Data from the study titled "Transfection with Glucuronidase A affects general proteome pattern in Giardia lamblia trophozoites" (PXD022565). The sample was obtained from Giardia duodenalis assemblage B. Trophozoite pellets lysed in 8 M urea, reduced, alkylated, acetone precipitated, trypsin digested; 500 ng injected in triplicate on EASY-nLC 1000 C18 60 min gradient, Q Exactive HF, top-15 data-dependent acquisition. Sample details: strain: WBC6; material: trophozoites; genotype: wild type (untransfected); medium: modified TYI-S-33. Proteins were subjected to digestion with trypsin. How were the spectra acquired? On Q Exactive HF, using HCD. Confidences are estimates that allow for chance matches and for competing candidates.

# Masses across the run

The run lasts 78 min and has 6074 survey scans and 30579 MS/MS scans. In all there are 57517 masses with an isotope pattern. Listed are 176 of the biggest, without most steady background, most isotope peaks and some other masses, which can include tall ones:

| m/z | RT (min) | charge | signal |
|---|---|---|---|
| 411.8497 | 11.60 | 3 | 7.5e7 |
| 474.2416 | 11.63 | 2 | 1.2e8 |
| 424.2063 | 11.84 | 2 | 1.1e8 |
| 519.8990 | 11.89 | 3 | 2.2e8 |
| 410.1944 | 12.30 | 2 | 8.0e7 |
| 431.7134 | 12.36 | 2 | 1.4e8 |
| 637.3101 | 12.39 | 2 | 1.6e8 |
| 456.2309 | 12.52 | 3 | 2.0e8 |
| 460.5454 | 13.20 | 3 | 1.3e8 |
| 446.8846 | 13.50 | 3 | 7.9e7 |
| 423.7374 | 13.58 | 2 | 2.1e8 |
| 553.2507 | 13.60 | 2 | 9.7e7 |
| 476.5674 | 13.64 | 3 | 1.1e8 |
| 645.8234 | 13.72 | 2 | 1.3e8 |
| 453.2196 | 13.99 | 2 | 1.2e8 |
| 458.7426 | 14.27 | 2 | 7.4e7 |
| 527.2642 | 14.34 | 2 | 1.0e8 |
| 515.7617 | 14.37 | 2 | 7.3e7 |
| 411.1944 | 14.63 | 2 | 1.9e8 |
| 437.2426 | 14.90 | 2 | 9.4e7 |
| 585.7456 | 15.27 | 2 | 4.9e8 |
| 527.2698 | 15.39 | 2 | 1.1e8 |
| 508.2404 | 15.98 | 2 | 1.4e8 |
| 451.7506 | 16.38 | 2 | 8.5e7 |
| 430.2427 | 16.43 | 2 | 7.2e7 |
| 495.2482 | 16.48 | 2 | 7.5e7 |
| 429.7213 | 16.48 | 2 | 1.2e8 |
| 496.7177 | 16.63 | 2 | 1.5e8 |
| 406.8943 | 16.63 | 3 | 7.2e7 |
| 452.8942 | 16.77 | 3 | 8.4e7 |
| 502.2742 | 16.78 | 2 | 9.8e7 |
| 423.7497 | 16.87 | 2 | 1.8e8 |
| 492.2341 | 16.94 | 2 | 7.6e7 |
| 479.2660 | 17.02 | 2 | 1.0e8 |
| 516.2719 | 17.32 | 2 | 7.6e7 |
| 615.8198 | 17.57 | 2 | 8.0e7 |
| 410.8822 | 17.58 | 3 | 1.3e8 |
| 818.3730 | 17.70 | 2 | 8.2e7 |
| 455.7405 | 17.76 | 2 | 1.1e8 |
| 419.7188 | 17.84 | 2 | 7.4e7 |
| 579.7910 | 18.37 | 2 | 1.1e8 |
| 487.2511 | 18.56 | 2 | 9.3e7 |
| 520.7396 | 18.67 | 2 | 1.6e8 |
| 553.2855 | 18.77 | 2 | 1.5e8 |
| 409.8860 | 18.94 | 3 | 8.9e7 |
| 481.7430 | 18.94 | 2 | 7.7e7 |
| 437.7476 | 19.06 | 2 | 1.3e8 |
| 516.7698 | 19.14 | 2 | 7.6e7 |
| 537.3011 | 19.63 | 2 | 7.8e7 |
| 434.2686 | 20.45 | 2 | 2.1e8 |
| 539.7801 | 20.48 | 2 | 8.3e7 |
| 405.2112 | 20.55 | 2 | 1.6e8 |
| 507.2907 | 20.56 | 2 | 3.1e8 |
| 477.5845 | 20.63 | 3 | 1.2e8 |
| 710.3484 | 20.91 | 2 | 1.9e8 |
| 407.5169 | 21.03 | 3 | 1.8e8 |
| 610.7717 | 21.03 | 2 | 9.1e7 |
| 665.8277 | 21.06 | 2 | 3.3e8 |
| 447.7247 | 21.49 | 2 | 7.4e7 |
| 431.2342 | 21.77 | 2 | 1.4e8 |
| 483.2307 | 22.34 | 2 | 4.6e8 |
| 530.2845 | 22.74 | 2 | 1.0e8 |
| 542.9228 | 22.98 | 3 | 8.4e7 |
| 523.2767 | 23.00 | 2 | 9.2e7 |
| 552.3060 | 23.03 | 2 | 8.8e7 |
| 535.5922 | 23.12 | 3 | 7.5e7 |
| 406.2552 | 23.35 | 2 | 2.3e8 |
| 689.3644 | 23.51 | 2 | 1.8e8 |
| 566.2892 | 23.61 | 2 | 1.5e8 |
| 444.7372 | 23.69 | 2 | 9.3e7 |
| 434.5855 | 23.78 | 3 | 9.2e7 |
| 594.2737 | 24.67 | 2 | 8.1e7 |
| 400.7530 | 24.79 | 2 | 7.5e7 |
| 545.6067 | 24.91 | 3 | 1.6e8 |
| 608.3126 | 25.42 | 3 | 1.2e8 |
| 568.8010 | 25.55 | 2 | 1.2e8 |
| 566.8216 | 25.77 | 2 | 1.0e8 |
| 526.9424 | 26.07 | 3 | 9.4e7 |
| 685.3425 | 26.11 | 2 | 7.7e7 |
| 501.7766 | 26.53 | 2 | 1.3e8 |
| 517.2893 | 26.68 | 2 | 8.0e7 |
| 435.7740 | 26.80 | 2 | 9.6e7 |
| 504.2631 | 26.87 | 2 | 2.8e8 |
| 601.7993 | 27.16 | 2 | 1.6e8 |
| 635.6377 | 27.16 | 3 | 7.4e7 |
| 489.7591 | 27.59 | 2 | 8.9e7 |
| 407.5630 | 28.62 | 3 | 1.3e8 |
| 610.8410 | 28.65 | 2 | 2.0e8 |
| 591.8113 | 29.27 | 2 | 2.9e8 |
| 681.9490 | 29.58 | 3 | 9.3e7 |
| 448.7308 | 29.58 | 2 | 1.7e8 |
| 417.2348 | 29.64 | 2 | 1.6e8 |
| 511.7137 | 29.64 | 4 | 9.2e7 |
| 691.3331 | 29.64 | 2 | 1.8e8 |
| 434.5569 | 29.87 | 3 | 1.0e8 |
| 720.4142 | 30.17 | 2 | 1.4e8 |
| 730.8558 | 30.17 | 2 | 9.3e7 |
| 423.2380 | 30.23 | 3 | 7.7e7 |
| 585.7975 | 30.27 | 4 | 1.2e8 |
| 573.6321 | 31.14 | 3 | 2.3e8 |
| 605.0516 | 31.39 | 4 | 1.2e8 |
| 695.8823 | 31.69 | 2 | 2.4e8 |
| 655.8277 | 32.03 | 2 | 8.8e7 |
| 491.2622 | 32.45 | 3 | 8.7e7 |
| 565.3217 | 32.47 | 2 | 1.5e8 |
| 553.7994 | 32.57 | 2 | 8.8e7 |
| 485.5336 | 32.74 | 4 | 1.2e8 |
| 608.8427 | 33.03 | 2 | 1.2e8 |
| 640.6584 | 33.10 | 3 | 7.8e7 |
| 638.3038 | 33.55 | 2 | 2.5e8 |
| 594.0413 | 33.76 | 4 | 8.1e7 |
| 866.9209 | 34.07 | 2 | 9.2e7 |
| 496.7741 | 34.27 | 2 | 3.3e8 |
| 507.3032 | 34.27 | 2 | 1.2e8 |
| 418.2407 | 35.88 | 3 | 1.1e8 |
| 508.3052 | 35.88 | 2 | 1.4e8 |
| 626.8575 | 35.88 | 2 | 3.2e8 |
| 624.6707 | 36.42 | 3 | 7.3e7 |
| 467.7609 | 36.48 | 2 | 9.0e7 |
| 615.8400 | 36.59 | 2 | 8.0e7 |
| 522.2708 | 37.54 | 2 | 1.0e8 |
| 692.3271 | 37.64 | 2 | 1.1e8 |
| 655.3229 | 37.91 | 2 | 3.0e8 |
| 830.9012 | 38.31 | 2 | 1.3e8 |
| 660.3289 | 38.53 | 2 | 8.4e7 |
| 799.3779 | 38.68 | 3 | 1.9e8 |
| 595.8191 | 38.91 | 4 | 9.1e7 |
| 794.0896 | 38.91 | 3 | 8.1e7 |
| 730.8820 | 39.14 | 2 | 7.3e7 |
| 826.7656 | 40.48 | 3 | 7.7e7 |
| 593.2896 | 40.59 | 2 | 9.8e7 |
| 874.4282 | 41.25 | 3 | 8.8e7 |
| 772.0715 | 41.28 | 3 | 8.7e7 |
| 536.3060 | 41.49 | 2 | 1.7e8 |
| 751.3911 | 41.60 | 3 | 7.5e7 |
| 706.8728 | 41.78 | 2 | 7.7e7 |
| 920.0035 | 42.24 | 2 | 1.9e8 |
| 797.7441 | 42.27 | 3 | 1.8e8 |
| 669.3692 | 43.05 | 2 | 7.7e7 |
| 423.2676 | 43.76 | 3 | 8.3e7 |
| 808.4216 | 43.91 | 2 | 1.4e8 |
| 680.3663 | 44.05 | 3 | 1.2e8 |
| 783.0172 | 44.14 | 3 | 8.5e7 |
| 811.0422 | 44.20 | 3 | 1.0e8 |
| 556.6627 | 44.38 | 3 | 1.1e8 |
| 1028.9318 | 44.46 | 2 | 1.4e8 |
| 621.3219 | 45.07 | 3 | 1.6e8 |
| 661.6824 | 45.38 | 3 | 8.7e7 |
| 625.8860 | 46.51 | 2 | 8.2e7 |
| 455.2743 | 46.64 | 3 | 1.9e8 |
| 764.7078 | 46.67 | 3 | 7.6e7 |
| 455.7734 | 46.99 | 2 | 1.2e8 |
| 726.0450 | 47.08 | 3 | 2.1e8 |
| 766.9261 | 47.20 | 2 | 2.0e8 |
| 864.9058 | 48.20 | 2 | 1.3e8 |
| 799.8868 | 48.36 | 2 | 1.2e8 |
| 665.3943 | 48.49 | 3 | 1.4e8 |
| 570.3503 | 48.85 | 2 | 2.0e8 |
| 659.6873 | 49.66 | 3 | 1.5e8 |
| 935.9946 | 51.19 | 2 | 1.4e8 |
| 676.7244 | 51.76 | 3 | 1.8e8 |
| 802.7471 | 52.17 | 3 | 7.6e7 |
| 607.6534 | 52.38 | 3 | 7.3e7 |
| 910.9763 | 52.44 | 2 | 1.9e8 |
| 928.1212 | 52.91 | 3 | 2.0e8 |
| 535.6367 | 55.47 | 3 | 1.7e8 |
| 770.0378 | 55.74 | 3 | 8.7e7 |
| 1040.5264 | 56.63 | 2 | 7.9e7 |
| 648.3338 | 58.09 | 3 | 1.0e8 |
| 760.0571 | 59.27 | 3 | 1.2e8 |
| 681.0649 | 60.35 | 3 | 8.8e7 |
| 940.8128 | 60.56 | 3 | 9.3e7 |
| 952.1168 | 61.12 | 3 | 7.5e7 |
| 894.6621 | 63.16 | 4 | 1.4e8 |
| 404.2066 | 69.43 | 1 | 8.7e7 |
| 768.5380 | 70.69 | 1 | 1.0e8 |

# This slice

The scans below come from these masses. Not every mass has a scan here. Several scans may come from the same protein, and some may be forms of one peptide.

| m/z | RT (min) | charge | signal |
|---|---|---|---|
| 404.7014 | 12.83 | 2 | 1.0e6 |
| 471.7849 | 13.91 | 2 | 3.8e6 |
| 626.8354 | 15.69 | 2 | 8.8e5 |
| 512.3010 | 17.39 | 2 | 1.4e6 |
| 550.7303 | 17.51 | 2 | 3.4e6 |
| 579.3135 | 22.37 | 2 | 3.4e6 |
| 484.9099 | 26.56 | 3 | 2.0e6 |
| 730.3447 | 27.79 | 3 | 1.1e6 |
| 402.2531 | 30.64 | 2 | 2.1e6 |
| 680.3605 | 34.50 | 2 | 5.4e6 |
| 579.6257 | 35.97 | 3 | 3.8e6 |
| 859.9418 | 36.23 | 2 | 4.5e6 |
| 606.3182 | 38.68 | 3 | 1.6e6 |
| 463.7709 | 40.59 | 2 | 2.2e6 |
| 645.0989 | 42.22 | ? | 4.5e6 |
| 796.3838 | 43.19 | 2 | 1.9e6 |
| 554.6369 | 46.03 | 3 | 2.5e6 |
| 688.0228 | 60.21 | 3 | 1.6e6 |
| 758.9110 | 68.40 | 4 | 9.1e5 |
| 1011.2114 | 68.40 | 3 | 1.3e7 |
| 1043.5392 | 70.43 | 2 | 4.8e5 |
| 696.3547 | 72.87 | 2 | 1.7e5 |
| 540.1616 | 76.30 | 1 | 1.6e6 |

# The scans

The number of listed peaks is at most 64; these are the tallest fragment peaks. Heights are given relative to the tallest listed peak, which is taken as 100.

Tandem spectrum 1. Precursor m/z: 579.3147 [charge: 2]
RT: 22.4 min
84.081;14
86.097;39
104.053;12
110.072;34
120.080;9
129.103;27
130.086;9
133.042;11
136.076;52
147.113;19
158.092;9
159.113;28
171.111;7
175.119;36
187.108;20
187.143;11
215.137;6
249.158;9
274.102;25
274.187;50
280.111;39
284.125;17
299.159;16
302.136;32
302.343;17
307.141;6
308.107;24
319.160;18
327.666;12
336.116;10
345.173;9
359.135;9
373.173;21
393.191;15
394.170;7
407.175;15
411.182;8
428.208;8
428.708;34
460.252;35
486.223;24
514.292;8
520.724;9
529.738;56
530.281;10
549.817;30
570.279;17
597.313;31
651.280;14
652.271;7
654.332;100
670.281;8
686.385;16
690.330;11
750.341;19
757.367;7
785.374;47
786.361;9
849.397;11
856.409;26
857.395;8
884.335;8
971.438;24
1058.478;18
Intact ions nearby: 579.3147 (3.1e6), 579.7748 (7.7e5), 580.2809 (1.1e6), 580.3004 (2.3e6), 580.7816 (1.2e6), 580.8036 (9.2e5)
Suggested sequence: SADIPLASEVR
Chance of being right: 0.90
Protein: Uncharacterized protein (QR46_3471, A0A132NRC4)
Annotation: 86.097 imm(L/I), 158.092 y1-NH3, 175.119 y1, 274.102 b3, 274.187 y2, 597.313 b6

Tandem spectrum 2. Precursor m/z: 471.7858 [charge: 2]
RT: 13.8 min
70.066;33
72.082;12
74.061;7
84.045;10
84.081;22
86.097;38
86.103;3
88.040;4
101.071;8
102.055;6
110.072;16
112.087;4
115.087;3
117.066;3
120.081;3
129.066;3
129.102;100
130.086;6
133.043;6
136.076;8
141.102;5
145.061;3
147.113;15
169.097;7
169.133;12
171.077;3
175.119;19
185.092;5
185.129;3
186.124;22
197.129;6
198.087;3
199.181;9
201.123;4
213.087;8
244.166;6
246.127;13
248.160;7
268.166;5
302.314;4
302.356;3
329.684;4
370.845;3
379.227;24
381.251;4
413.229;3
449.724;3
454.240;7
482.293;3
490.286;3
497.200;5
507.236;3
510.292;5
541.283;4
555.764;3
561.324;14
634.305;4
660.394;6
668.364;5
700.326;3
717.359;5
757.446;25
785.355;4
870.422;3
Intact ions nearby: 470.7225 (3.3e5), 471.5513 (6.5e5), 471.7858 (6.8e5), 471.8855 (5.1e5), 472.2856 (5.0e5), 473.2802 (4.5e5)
Suggested sequence: GKPVALETK
Chance of being right: 0.99
Annotation: 70.066 imm(P), 72.082 imm(V), 74.061 imm(T), 84.045 imm(E-H2O), 84.081 imm(K-NH3), 86.097 imm(L/I), 102.055 imm(E), 129.102 y1-H2O, 130.086 y1-NH3, 147.113 y1, 169.097 b2-NH3, 186.124 b2, 248.160 y2, 268.166 int PVA, 379.227 y7²⁺, 381.251 int PVAL, 490.286 y4, 510.292 int PVALE, 561.324 y5, 660.394 y6, 757.446 y7

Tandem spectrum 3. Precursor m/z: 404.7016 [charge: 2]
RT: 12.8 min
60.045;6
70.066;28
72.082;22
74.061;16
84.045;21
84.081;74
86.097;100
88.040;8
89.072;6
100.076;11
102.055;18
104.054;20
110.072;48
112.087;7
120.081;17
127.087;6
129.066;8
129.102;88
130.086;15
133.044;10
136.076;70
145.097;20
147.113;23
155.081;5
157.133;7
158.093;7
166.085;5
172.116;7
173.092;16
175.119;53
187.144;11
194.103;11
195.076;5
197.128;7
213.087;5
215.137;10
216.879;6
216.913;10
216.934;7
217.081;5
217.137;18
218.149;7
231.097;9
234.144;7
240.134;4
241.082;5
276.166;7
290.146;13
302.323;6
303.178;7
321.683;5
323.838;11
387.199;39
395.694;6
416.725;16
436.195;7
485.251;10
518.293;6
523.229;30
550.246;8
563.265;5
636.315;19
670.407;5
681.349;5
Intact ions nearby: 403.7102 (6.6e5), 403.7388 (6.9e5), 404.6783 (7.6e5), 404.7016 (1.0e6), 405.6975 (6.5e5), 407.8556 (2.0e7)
Suggested sequence: ATLSC[+57.0215]TR
Chance of being right: 0.99
Annotation: 60.045 imm(S), 74.061 imm(T), 86.097 imm(L/I), 112.087 imm(R-NH3), 133.044 imm(C(cam)), 145.097 a2, 155.081 b2-H2O, 158.093 y1-NH3, 173.092 b2, 175.119 y1, 276.166 y2, 395.694 precursor-H2O²⁺, 436.195 y3, 523.229 y4, 636.315 y5

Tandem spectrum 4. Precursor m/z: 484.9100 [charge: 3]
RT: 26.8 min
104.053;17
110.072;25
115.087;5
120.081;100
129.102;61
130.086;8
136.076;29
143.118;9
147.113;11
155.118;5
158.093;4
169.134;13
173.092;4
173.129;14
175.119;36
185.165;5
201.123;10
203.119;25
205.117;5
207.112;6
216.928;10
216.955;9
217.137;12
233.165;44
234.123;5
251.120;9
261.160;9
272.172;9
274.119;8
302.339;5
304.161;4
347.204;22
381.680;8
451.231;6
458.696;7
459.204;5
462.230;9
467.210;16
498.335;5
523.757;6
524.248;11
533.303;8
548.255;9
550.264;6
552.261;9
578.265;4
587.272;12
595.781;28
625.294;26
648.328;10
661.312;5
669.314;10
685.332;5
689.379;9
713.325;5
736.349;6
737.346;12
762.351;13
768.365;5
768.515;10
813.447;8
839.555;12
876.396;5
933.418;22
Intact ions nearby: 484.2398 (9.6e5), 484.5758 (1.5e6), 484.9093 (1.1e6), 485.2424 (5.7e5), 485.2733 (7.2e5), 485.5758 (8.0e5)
Suggested sequence: LMIKGDETNFER
Chance of being right: 0.90
Protein: Uncharacterized protein (QR46_3905, A0A132NQ25)
Annotation: 104.053 imm(M), 120.081 imm(F), 158.093 y1-NH3, 175.119 y1, 217.137 a2, 272.172 b5²⁺, 304.161 y2, 451.231 y3, 548.255 y9²⁺, 661.312 y11-H2O²⁺
Likely interfering peptide: IFSGIGNHYDATR/3 at m/z 484.24, with 261.160 b2, 347.204 y3, 462.230 y4, 625.294 y5, 762.351 y6, 876.396 y7, 933.418 y8

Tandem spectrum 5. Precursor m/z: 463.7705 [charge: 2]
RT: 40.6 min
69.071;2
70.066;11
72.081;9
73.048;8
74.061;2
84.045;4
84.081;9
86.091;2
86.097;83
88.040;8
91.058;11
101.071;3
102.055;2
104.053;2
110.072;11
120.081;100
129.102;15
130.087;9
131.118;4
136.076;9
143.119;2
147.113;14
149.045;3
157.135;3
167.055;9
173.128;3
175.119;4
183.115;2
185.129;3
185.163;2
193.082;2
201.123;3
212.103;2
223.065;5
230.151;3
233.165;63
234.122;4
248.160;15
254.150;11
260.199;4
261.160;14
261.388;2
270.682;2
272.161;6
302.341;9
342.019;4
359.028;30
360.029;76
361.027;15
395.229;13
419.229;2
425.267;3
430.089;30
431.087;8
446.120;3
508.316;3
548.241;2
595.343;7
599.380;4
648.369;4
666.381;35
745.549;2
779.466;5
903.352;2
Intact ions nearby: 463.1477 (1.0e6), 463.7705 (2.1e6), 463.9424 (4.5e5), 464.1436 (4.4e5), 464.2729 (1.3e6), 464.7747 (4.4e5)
Suggested sequence: FLASIFTK
Chance of being right: 0.99
Protein: Uncharacterized protein (QR46_3905, A0A132NQ25)
Annotation: 74.061 imm(T), 84.081 imm(K-NH3), 86.097 imm(L/I), 120.081 imm(F), 129.102 y1-H2O, 130.087 y1-NH3, 147.113 y1, 157.135 int LA-CO, 173.128 int SI-CO, 183.115 int SI-H2O, 185.129 int LA, 201.123 int SI, 230.151 y2-H2O, 233.165 a2, 248.160 y2, 254.150 int LAS-H2O, 261.160 b2, 272.161 int LAS, 395.229 y3, 419.229 b4, 508.316 y4, 595.343 y5, 648.369 y6-H2O, 666.381 y6, 779.466 y7

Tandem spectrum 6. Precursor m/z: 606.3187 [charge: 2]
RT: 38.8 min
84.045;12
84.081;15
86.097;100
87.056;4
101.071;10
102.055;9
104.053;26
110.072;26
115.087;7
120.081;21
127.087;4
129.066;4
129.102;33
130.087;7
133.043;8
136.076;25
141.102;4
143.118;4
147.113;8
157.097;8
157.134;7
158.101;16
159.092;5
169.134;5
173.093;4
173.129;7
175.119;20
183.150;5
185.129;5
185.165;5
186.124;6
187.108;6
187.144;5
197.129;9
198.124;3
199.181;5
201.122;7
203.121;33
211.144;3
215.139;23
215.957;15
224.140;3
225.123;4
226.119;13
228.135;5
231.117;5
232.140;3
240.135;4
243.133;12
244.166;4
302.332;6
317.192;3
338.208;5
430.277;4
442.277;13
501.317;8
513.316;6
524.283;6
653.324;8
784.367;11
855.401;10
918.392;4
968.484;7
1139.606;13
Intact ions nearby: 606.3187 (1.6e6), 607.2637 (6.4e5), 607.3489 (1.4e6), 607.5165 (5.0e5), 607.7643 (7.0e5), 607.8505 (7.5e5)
Suggested sequence: none found

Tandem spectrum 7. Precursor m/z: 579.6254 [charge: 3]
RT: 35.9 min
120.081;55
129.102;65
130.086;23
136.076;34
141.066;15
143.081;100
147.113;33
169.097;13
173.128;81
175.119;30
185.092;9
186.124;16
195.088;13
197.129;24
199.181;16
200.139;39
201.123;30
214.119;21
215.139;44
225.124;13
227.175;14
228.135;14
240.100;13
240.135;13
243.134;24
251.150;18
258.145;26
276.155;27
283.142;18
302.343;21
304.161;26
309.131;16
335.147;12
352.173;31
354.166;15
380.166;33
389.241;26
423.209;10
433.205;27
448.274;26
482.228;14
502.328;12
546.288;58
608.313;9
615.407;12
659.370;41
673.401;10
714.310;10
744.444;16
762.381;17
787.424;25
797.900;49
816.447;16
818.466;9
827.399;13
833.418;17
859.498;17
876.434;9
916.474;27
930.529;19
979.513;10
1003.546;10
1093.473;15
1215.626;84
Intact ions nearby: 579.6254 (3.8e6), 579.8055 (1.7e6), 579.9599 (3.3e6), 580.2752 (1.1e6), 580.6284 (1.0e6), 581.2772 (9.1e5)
Suggested sequence: AAANGHPDC[+57.0215]VELLLEK
Chance of being right: 0.99
Annotation: 129.102 y1-H2O, 130.086 y1-NH3, 143.081 b2, 147.113 y1, 186.124 a3, 214.119 b3, 258.145 y2-H2O, 276.155 y2, 309.131 int NGH, 380.166 int ANGH, 389.241 y3, 502.328 y4, 608.313 y10²⁺, 615.407 y5, 714.310 int PDC[+57.0215]VEL, 744.444 y6, 762.381 y13²⁺, 797.900 y14²⁺, 833.418 y15²⁺, 1003.546 y8, 1215.626 y10
Likely interfering peptide: ELEQLLEER/2 at m/z 579.80, with 175.119 y1, 243.134 b2, 304.161 y2, 433.205 y3, 546.288 y4, 659.370 y5, 916.474 y7

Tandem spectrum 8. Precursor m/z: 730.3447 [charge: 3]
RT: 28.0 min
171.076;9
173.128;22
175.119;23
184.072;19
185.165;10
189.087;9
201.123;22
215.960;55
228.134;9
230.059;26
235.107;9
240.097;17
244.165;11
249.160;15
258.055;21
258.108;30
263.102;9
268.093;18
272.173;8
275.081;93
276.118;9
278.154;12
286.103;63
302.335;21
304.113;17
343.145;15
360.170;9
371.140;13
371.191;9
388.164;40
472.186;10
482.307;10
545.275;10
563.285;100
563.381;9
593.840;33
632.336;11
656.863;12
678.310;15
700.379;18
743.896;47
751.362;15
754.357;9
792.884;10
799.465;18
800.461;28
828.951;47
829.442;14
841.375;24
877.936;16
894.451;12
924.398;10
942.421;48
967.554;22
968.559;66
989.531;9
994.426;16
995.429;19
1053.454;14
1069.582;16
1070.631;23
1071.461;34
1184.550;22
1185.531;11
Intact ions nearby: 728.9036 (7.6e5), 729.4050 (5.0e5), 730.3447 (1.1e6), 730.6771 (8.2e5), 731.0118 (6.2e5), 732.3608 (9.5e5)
Suggested sequence: no confident match

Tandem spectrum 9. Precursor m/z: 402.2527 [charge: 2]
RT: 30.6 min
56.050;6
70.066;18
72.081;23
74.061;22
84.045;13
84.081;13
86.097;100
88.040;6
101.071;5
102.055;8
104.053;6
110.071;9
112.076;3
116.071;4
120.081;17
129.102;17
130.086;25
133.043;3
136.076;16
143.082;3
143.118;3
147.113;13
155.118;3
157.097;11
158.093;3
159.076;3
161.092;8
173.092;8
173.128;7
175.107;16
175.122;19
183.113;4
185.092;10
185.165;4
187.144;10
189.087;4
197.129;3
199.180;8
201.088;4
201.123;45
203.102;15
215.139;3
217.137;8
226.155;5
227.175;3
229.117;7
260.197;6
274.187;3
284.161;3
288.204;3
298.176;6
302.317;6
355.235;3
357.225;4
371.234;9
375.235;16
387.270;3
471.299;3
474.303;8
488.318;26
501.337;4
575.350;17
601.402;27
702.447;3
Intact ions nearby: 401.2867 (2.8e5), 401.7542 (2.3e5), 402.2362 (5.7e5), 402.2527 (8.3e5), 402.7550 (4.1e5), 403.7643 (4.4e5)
Suggested sequence: TTLLSIR
Chance of being right: 0.99
Protein: Uncharacterized protein (QR46_3905, A0A132NQ25)
Annotation: 74.061 a1, 86.097 imm(L/I), 158.093 y1-NH3, 175.107 a2, 185.092 b2-H2O, 203.102 b2, 288.204 y2, 298.176 b3-H2O, 357.225 y3-H2O, 375.235 y3, 488.318 y4, 601.402 y5, 702.447 y6

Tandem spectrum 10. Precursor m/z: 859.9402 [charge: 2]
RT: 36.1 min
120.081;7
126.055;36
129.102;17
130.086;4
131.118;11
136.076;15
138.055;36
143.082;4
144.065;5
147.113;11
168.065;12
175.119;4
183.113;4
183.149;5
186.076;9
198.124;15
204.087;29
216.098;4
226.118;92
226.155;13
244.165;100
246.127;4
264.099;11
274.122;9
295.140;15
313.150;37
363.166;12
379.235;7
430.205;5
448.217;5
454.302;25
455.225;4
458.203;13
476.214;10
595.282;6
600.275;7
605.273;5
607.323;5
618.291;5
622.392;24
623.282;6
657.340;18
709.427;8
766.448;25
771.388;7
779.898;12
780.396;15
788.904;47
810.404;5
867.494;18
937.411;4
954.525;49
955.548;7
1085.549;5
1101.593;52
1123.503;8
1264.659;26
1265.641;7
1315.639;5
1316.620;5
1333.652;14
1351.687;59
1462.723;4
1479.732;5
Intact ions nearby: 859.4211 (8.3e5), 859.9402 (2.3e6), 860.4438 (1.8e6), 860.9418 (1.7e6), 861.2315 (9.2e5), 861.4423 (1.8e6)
Suggested sequence: AAPQSYFSTGSPAPIPK
Chance of being right: 0.99
Annotation: 120.081 imm(F), 129.102 y1-H2O, 130.086 y1-NH3, 136.076 imm(Y), 143.082 b2, 147.113 y1, 198.124 int PQ-CO, 216.098 int QS, 226.118 int PQ, 226.155 y2-H2O, 244.165 y2, 295.140 int PQS-H2O, 313.150 int PQS, 379.235 int PAPI, 454.302 y4, 455.225 b5, 476.214 int PQSY, 600.275 b6-H2O, 618.291 b6, 622.392 y6, 623.282 int PQSYF, 709.427 y7, 766.448 y8, 779.898 y15-H2O²⁺, 780.396 y15-NH3²⁺, 788.904 y15²⁺, 867.494 y9, 954.525 y10, 1101.593 y11, 1264.659 y12, 1351.687 y13, 1462.723 y14-NH3

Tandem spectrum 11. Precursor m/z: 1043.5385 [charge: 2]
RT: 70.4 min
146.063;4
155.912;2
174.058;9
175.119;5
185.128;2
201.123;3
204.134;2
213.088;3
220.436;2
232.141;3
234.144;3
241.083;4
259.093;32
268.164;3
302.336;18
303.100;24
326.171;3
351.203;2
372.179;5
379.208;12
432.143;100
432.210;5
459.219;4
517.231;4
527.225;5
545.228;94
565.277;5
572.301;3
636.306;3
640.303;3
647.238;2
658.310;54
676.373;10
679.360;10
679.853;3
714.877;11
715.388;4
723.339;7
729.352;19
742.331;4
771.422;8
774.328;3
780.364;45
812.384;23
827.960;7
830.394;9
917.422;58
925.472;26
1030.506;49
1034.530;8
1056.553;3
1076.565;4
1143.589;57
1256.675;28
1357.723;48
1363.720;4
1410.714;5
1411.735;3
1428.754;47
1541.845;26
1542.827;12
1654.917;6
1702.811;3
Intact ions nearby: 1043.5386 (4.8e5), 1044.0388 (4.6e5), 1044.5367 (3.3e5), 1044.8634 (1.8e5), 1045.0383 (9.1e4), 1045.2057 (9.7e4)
Suggested sequence: [+42.0106]-MEELLATIILHGSAGEFGR
Chance of being right: 0.50
Other possibilities: [+42.0106]-MEELLATIIIHGSAGEFGR (prob. 0.50)
Protein: TRP/ tetratricopeptide repeat/ domain containing protein (QR46_0290, A0A132P056)
Annotation for the leading candidate: 146.063 a1, 174.058 b1, 175.119 y1, 185.128 int LA, 232.141 y2, 241.083 int EE-H2O, 259.093 int EE, 303.100 b2, 372.179 int EEL, 379.208 y3, 432.143 b3, 459.219 y9²⁺, 517.231 a4, 527.225 b4-H2O, 545.228 b4, 565.277 y5, 572.301 y11²⁺, 636.306 y6, 640.303 b5-H2O, 658.310 b5, 679.360 y13²⁺, 714.877 y14²⁺, 723.339 y7, 729.352 b6, 771.422 y15²⁺, 780.364 y8, 812.384 b7-H2O, 827.960 y16²⁺, 830.394 b7, 917.422 y9, 925.472 b8-H2O, 1030.506 y10, 1034.530 precursor-H2O²⁺, 1056.553 b9, 1143.589 y11, 1256.675 y12, 1357.723 y13, 1363.720 b12, 1411.735 y14-NH3, 1428.754 y14, 1541.845 y15, 1654.917 y16

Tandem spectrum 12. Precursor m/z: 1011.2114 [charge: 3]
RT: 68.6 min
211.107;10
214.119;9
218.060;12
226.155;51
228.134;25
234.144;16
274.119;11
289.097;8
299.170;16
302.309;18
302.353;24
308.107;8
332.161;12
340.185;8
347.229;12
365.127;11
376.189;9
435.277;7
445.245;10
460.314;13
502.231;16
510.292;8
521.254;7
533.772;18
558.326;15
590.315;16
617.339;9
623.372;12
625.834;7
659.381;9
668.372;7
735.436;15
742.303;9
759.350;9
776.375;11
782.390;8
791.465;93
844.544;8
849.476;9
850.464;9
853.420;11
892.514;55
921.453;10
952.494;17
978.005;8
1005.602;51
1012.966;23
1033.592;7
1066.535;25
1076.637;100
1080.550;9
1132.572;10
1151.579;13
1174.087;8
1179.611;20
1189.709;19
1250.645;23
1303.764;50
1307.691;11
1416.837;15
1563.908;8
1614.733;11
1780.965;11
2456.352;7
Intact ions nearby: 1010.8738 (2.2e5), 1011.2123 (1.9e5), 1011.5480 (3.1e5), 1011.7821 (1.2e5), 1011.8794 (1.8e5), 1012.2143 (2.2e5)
Suggested sequence: GC[+57.0215]PKPIEAVNIAGC[+57.0215]FINIALTPAYLLSK at M+1
Chance of being right: 0.99
Annotation: 214.119 int VN, 218.060 b2, 226.155 int PK, 228.134 int NI, 234.144 y2, 289.097 int AGC[+57.0215], 299.170 int NIA, 308.107 int C[+57.0215]F, 332.161 int PAY, 340.185 int PIE, 347.229 y3, 365.127 int GC[+57.0215]F, 445.245 int PAYL, 460.314 y4, 510.292 int PIEAV, 533.772 b10²⁺, 558.326 int PAYLL, 590.315 b11²⁺, 623.372 y5, 625.834 b12²⁺, 782.390 b7, 791.465 y7, 853.420 b8, 892.514 y8, 921.453 b17²⁺, 952.494 b9, 978.005 b18²⁺, 1005.602 y9, 1066.535 b10, 1076.637 y10, 1179.611 b11, 1189.709 y11, 1250.645 b12, 1303.764 y12, 1307.691 b13, 1416.837 y13, 1563.908 y14, 1780.965 y16

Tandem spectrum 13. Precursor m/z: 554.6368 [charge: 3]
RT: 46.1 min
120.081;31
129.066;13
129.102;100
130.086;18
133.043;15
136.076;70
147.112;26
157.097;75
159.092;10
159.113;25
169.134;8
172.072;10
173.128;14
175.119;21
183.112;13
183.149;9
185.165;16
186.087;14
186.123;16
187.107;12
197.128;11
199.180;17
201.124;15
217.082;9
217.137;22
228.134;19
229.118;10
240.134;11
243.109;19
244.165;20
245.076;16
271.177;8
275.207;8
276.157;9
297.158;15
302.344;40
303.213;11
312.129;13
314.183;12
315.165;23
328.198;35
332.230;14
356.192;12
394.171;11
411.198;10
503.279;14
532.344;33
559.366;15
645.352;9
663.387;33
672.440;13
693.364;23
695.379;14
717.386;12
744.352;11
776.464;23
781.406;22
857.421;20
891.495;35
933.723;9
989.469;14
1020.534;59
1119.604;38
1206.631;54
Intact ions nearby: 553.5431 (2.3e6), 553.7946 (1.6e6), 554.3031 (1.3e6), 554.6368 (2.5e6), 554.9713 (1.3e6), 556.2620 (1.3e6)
Suggested sequence: VGAGGLSVEDLMSLGKK at M+1
Chance of being right: 0.99
Annotation: 129.066 int GA, 129.102 a2, 130.086 y1-NH3, 147.112 y1, 157.097 b2, 159.113 int SV-CO, 173.128 int LS-CO, 183.112 int LS-H2O, 186.087 int GAG, 186.123 int GK, 187.107 int SV, 201.124 int LS, 217.082 int ED-CO, 228.134 b3, 229.118 int VE, 243.109 int GAGG, 245.076 int ED, 275.207 y2, 315.165 int GGLS, 332.230 y3, 532.344 y5, 663.387 y6, 717.386 y14²⁺, 776.464 y7, 781.406 y16²⁺, 891.495 y8, 1020.534 y9, 1119.604 y10, 1206.631 y11

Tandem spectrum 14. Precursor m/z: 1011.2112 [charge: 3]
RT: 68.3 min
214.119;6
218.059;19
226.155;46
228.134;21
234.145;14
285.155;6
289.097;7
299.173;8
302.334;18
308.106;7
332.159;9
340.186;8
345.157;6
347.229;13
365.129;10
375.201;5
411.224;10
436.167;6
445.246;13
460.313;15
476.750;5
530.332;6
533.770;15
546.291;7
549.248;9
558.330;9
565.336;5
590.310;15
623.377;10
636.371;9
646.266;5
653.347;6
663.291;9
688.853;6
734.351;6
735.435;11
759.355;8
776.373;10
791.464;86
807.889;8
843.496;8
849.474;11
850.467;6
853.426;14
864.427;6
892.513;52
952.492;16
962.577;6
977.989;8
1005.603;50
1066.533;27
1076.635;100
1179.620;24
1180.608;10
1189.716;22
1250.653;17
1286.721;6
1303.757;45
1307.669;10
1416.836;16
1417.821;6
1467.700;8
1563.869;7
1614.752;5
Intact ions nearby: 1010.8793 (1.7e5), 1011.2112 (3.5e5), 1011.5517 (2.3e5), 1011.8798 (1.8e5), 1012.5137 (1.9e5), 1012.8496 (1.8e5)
Suggested sequence: GC[+57.0215]PKPIEAVNIAGC[+57.0215]FINIALTPAYLLSK at M+1
Chance of being right: 0.99
Annotation: 214.119 int VN, 218.059 b2, 226.155 int PK, 228.134 int NI, 234.145 y2, 285.155 int AVN, 289.097 int AGC[+57.0215], 299.173 int NIA, 308.106 int C[+57.0215]F, 332.159 int PAY, 340.186 int PIE, 347.229 y3, 365.129 int GC[+57.0215]F, 375.201 int FIN, 411.224 int PIEA, 436.167 int AGC[+57.0215]F, 445.246 int PAYL, 460.313 y4, 476.750 b9²⁺, 533.770 b10²⁺, 558.330 int PAYLL, 565.336 int PKPIE, 590.310 b11²⁺, 623.377 y5, 636.371 int PKPIEA, 653.347 b6, 734.351 b14²⁺, 791.464 y7, 807.889 b15²⁺, 853.426 b8, 864.427 b16²⁺, 892.513 y8, 952.492 b9, 977.989 b18²⁺, 1005.603 y9, 1066.533 b10, 1076.635 y10, 1179.620 b11, 1189.716 y11, 1250.653 b12, 1286.721 y12-NH3, 1303.757 y12, 1307.669 b13, 1416.836 y13, 1467.700 b14, 1614.752 b15

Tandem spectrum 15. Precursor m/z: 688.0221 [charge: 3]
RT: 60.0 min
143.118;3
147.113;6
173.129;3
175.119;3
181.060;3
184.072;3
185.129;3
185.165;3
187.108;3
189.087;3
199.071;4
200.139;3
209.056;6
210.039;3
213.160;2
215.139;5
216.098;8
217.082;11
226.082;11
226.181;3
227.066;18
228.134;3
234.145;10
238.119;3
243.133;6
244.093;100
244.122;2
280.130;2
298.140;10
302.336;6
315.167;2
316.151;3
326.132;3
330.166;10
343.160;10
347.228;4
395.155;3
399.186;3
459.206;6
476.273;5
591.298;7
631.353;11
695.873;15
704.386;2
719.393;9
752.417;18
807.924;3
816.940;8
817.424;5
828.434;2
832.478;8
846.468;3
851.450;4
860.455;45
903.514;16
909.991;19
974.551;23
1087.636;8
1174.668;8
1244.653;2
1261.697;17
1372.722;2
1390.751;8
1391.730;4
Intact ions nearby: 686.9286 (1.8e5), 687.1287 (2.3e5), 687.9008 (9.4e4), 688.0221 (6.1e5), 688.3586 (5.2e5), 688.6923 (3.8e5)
Suggested sequence: DQVSELESSLAALKDELSK
Chance of being right: 0.99
Annotation: 147.113 y1, 185.129 int LA, 187.108 int VS, 189.087 int SE-CO, 199.071 int SE-H2O, 200.139 int QV-CO, 215.139 int EL-CO, 216.098 a2, 217.082 int SE, 226.082 b2-H2O, 227.066 b2-NH3, 228.134 int QV, 234.145 y2, 243.133 int EL, 244.093 b2, 298.140 int VSE-H2O, 315.167 a3, 316.151 int VSE, 326.132 b3-NH3, 330.166 int SEL, 343.160 b3, 347.228 y3, 459.206 int SELE, 476.273 y4, 591.298 y5, 631.353 y12²⁺, 695.873 y13²⁺, 719.393 y6, 752.417 y14²⁺, 816.940 y15²⁺, 832.478 y7, 851.450 y16-H2O²⁺, 860.455 y16²⁺, 903.514 y8, 909.991 y17²⁺, 974.551 y9, 1087.636 y10, 1174.668 y11, 1261.697 y12, 1372.722 y13-H2O, 1390.751 y13

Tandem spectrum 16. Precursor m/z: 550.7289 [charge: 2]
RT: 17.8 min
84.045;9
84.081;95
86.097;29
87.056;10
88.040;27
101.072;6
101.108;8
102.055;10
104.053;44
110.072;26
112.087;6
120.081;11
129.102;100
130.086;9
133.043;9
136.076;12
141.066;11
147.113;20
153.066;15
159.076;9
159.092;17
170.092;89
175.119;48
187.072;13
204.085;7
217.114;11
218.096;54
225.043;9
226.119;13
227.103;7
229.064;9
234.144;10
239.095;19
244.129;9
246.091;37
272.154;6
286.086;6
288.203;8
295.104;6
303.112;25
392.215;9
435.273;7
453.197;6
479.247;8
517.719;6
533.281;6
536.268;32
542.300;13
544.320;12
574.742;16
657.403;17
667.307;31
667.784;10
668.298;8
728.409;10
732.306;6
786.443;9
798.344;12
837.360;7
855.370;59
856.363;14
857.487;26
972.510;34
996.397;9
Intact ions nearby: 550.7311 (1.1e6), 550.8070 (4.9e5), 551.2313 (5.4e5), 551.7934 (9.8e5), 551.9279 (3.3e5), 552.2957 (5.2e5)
Suggested sequence: NMGMMGSGTSK
Chance of being right: 0.99
Annotation: 84.081 imm(K-NH3), 87.056 a1, 101.108 imm(K), 104.053 imm(M), 129.102 y1-H2O, 130.086 y1-NH3, 147.113 y1, 218.096 a2, 229.064 b2-NH3, 234.144 y2, 246.091 b2, 286.086 b3-NH3, 303.112 b3, 392.215 y4, 479.247 y5, 536.268 y6, 667.307 y7, 798.344 y8, 837.360 y9-H2O, 855.370 y9

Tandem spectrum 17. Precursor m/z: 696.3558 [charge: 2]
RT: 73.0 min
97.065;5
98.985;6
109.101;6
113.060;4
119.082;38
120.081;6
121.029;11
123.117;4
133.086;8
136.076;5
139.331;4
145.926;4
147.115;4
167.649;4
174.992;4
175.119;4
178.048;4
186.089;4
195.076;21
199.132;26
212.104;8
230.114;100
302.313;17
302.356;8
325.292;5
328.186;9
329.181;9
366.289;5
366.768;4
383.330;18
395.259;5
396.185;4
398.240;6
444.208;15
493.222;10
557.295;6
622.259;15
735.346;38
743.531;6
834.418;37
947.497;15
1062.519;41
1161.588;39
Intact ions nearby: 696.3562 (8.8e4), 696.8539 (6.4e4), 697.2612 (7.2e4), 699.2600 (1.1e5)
Suggested sequence: unassigned
Part of the spectrum fits: TQVDIVLEC[+57.0215]TGR/2 at m/z 695.85, with 175.119 y1, 230.114 b2, 329.181 b3, 444.208 b4, 493.222 y4, 557.295 b5, 622.259 y5, 735.346 y6, 834.418 y7, 947.497 y8, 1062.519 y9, 1161.588 y10

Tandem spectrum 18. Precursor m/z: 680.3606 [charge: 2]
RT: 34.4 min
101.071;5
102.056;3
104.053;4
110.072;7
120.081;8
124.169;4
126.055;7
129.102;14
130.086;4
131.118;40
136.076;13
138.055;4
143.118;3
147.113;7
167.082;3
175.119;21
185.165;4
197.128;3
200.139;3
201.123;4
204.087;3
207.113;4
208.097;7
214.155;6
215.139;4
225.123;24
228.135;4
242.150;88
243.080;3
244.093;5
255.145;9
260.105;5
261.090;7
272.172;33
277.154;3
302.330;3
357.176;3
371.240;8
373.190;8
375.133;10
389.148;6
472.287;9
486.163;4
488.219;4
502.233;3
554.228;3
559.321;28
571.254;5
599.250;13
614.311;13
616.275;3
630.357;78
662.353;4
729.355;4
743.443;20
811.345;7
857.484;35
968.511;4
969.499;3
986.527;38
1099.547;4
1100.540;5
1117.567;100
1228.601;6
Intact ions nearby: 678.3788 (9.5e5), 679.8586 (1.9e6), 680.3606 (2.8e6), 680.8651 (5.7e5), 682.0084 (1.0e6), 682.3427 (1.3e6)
Suggested sequence: IQMENIASTVPR at M+1
Chance of being right: 0.99
Annotation: 101.071 imm(Q), 102.056 imm(E), 104.053 imm(M), 175.119 y1, 197.128 int VP, 200.139 int NI-CO, 201.123 int TV, 214.155 a2, 225.123 b2-NH3, 228.135 int NI, 242.150 b2, 243.080 int ME-H2O, 244.093 int EN, 255.145 y2-NH3, 260.105 int QM, 261.090 int ME, 272.172 y2, 357.176 int ENI, 371.240 y3, 373.190 b3, 375.133 int MEN, 389.148 int QME, 472.287 y4, 488.219 int MENI, 502.233 b4, 559.321 y5, 599.250 b5-NH3, 614.311 y11-H2O²⁺, 616.275 b5, 630.357 y6, 729.355 b6, 743.443 y7, 857.484 y8, 968.511 y9-H2O, 969.499 y9-NH3, 986.527 y9, 1099.547 y10-H2O, 1100.540 y10-NH3, 1117.567 y10, 1228.601 y11-NH3

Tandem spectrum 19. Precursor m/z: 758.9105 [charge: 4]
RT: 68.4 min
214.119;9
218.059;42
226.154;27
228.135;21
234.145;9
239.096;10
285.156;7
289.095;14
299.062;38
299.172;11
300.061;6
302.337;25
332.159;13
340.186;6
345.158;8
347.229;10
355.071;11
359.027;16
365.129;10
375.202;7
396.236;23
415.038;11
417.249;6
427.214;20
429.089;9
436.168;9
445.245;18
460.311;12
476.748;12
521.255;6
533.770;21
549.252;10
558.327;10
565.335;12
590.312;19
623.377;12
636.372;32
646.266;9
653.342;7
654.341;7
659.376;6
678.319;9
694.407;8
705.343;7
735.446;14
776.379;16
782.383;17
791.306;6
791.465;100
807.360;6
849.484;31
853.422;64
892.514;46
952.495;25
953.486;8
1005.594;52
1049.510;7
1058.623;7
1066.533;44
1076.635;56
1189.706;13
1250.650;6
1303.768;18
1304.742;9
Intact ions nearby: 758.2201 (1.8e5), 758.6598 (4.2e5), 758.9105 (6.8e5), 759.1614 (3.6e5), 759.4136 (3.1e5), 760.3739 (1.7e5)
Suggested sequence: GC[+57.0215]PKPIEAVNIAGC[+57.0215]FINIALTPAYLLSK at M+2
Chance of being right: 0.95
Annotation: 214.119 int VN, 218.059 b2, 226.154 int PK, 228.135 int NI, 234.145 y2, 285.156 int AVN, 289.095 int AGC[+57.0215], 299.172 int NIA, 332.159 int PAY, 340.186 int PIE, 347.229 y3, 365.129 int GC[+57.0215]F, 375.202 int FIN, 396.236 y7²⁺, 427.214 b8²⁺, 445.245 int PAYL, 460.311 y4, 476.748 b9²⁺, 533.770 b10²⁺, 558.327 int PAYLL, 565.335 int PKPIE, 590.312 b11²⁺, 623.377 y5, 636.372 int PKPIEA, 653.342 b6, 654.341 b13²⁺, 694.407 y6, 782.383 b7, 791.465 y7, 853.422 b8, 892.514 y8, 952.495 b9, 1005.594 y9, 1049.510 b10-NH3, 1058.623 y10-H2O, 1066.533 b10, 1076.635 y10, 1189.706 y11, 1250.650 b12, 1303.768 y12

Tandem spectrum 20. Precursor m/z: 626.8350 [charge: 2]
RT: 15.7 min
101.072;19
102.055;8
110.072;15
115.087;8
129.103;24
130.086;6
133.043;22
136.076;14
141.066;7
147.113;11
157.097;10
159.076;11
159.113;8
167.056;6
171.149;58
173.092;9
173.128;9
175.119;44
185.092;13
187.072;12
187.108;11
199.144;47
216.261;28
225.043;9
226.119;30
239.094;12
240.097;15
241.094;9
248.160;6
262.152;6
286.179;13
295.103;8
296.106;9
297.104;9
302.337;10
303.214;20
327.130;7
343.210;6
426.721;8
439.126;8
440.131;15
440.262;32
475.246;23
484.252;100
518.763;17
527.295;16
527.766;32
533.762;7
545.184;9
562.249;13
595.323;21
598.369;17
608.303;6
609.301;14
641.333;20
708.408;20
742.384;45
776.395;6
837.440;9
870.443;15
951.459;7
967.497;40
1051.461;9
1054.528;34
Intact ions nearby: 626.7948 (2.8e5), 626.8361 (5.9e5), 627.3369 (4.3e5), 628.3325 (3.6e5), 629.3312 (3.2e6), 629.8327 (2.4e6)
Suggested sequence: VVSPQTNSPPAR
Chance of being right: 0.99
Annotation: 101.072 imm(Q), 157.097 int SP-CO, 159.113 int VS-CO, 171.149 a2, 175.119 y1, 185.092 int SP, 187.108 int VS, 199.144 b2, 226.119 int PQ, 286.179 b3, 343.210 y3, 426.721 y8-H2O²⁺, 440.262 y4, 475.246 y9-H2O²⁺, 484.252 y9²⁺, 518.763 y10-H2O²⁺, 527.295 y5, 527.766 y10²⁺, 641.333 y6, 742.384 y7, 870.443 y8, 967.497 y9, 1054.528 y10

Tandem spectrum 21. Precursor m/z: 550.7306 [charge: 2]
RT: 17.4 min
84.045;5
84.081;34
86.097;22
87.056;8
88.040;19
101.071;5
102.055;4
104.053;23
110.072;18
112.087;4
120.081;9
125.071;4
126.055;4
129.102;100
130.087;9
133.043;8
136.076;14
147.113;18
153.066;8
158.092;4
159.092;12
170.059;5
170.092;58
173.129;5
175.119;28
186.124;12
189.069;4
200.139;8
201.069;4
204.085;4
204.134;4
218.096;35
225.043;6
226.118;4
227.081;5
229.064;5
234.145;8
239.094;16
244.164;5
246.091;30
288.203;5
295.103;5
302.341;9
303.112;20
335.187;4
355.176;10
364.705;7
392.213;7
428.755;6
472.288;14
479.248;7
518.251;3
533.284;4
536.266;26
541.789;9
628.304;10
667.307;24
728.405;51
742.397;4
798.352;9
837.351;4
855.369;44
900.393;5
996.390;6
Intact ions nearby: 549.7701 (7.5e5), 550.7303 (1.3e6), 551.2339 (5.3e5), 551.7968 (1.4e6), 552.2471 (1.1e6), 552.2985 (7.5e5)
The same precursor as scan 16 and at about the same time. Recurring here: scan 16's y1, y2, y4, y5, y6, y7, y8 and y9.
Suggested sequence: NMGMMGSGTSK
Chance of being right: 0.99
Annotation: 84.081 imm(K-NH3), 87.056 a1, 104.053 imm(M), 129.102 y1-H2O, 130.087 y1-NH3, 147.113 y1, 218.096 a2, 229.064 b2-NH3, 234.145 y2, 246.091 b2, 303.112 b3, 392.213 y4, 479.248 y5, 518.251 y6-H2O, 536.266 y6, 667.307 y7, 798.352 y8, 837.351 y9-H2O, 855.369 y9

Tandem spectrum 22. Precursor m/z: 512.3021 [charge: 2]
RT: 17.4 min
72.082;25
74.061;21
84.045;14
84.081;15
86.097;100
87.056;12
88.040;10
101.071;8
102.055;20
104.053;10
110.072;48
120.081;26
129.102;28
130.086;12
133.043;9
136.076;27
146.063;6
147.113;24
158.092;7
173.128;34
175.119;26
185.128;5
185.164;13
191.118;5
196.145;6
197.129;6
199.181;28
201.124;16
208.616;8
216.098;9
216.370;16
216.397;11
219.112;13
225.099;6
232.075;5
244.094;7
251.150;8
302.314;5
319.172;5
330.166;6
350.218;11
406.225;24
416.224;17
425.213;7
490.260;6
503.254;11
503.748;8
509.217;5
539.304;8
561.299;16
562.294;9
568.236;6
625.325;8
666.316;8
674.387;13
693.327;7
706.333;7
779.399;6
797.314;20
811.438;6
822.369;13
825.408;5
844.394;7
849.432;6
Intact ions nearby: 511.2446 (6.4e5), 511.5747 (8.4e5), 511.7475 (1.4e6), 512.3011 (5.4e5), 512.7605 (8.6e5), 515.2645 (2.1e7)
Suggested sequence: LVHLSNNVK
Chance of being right: 0.65
Protein: Uncharacterized protein (QR46_3905, A0A132NQ25), if the peptide is right
Annotation: 72.082 imm(V), 84.081 imm(K-NH3), 86.097 imm(L/I), 87.056 imm(N), 110.072 imm(H), 129.102 y1-H2O, 130.086 y1-NH3, 147.113 y1, 185.164 a2, 350.218 b3, 406.225 y7²⁺, 561.299 y5, 674.387 y6, 811.438 y7

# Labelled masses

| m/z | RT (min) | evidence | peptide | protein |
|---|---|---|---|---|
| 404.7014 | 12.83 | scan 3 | ATLSC[+57.0215]TR | - |
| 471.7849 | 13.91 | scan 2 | GKPVALETK | - |
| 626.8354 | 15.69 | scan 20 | VVSPQTNSPPAR | - |
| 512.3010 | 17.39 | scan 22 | LVHLSNNVK (uncertain) | Uncharacterized protein (A0A132NQ25), if the peptide is right |
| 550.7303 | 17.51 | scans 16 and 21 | NMGMMGSGTSK | - |
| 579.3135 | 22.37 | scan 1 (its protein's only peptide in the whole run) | SADIPLASEVR | Uncharacterized protein (A0A132NRC4) (rests on one peptide) |
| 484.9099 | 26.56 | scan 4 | LMIKGDETNFER | Uncharacterized protein (A0A132NQ25) |
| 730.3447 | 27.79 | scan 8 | unlabelled | - |
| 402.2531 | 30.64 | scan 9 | TTLLSIR | Uncharacterized protein (A0A132NQ25) |
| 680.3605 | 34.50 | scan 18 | IQMENIASTVPR at M+1 | - |
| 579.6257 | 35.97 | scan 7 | AAANGHPDC[+57.0215]VELLLEK | - |
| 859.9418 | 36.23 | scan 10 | AAPQSYFSTGSPAPIPK | - |
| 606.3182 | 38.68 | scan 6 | unlabelled | - |
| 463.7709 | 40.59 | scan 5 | FLASIFTK | Uncharacterized protein (A0A132NQ25) |
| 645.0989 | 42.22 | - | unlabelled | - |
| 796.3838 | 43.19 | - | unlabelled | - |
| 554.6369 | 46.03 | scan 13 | VGAGGLSVEDLMSLGKK at M+1 | - |
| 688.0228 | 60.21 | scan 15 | DQVSELESSLAALKDELSK | - |
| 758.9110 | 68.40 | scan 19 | GC[+57.0215]PKPIEAVNIAGC[+57.0215]FINIALTPAYLLSK at M+2 | - |
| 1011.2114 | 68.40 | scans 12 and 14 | GC[+57.0215]PKPIEAVNIAGC[+57.0215]FINIALTPAYLLSK at M+1 | - |
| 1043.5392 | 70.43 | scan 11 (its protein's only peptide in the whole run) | [+42.0106]-MEELLATIILHGSAGEFGR (I or L uncertain) | TRP/ tetratricopeptide repeat/ domain containing protein (A0A132P056) (rests on one peptide) |
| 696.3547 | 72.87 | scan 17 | unlabelled | - |
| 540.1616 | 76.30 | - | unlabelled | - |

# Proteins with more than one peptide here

- Scans 4, 5 and 9: 3 peptides of Uncharacterized protein (QR46_3905, A0A132NQ25). These scans cover residues 459-477 and 670-677 of its 1439 residues. Scan 22 may belong here too.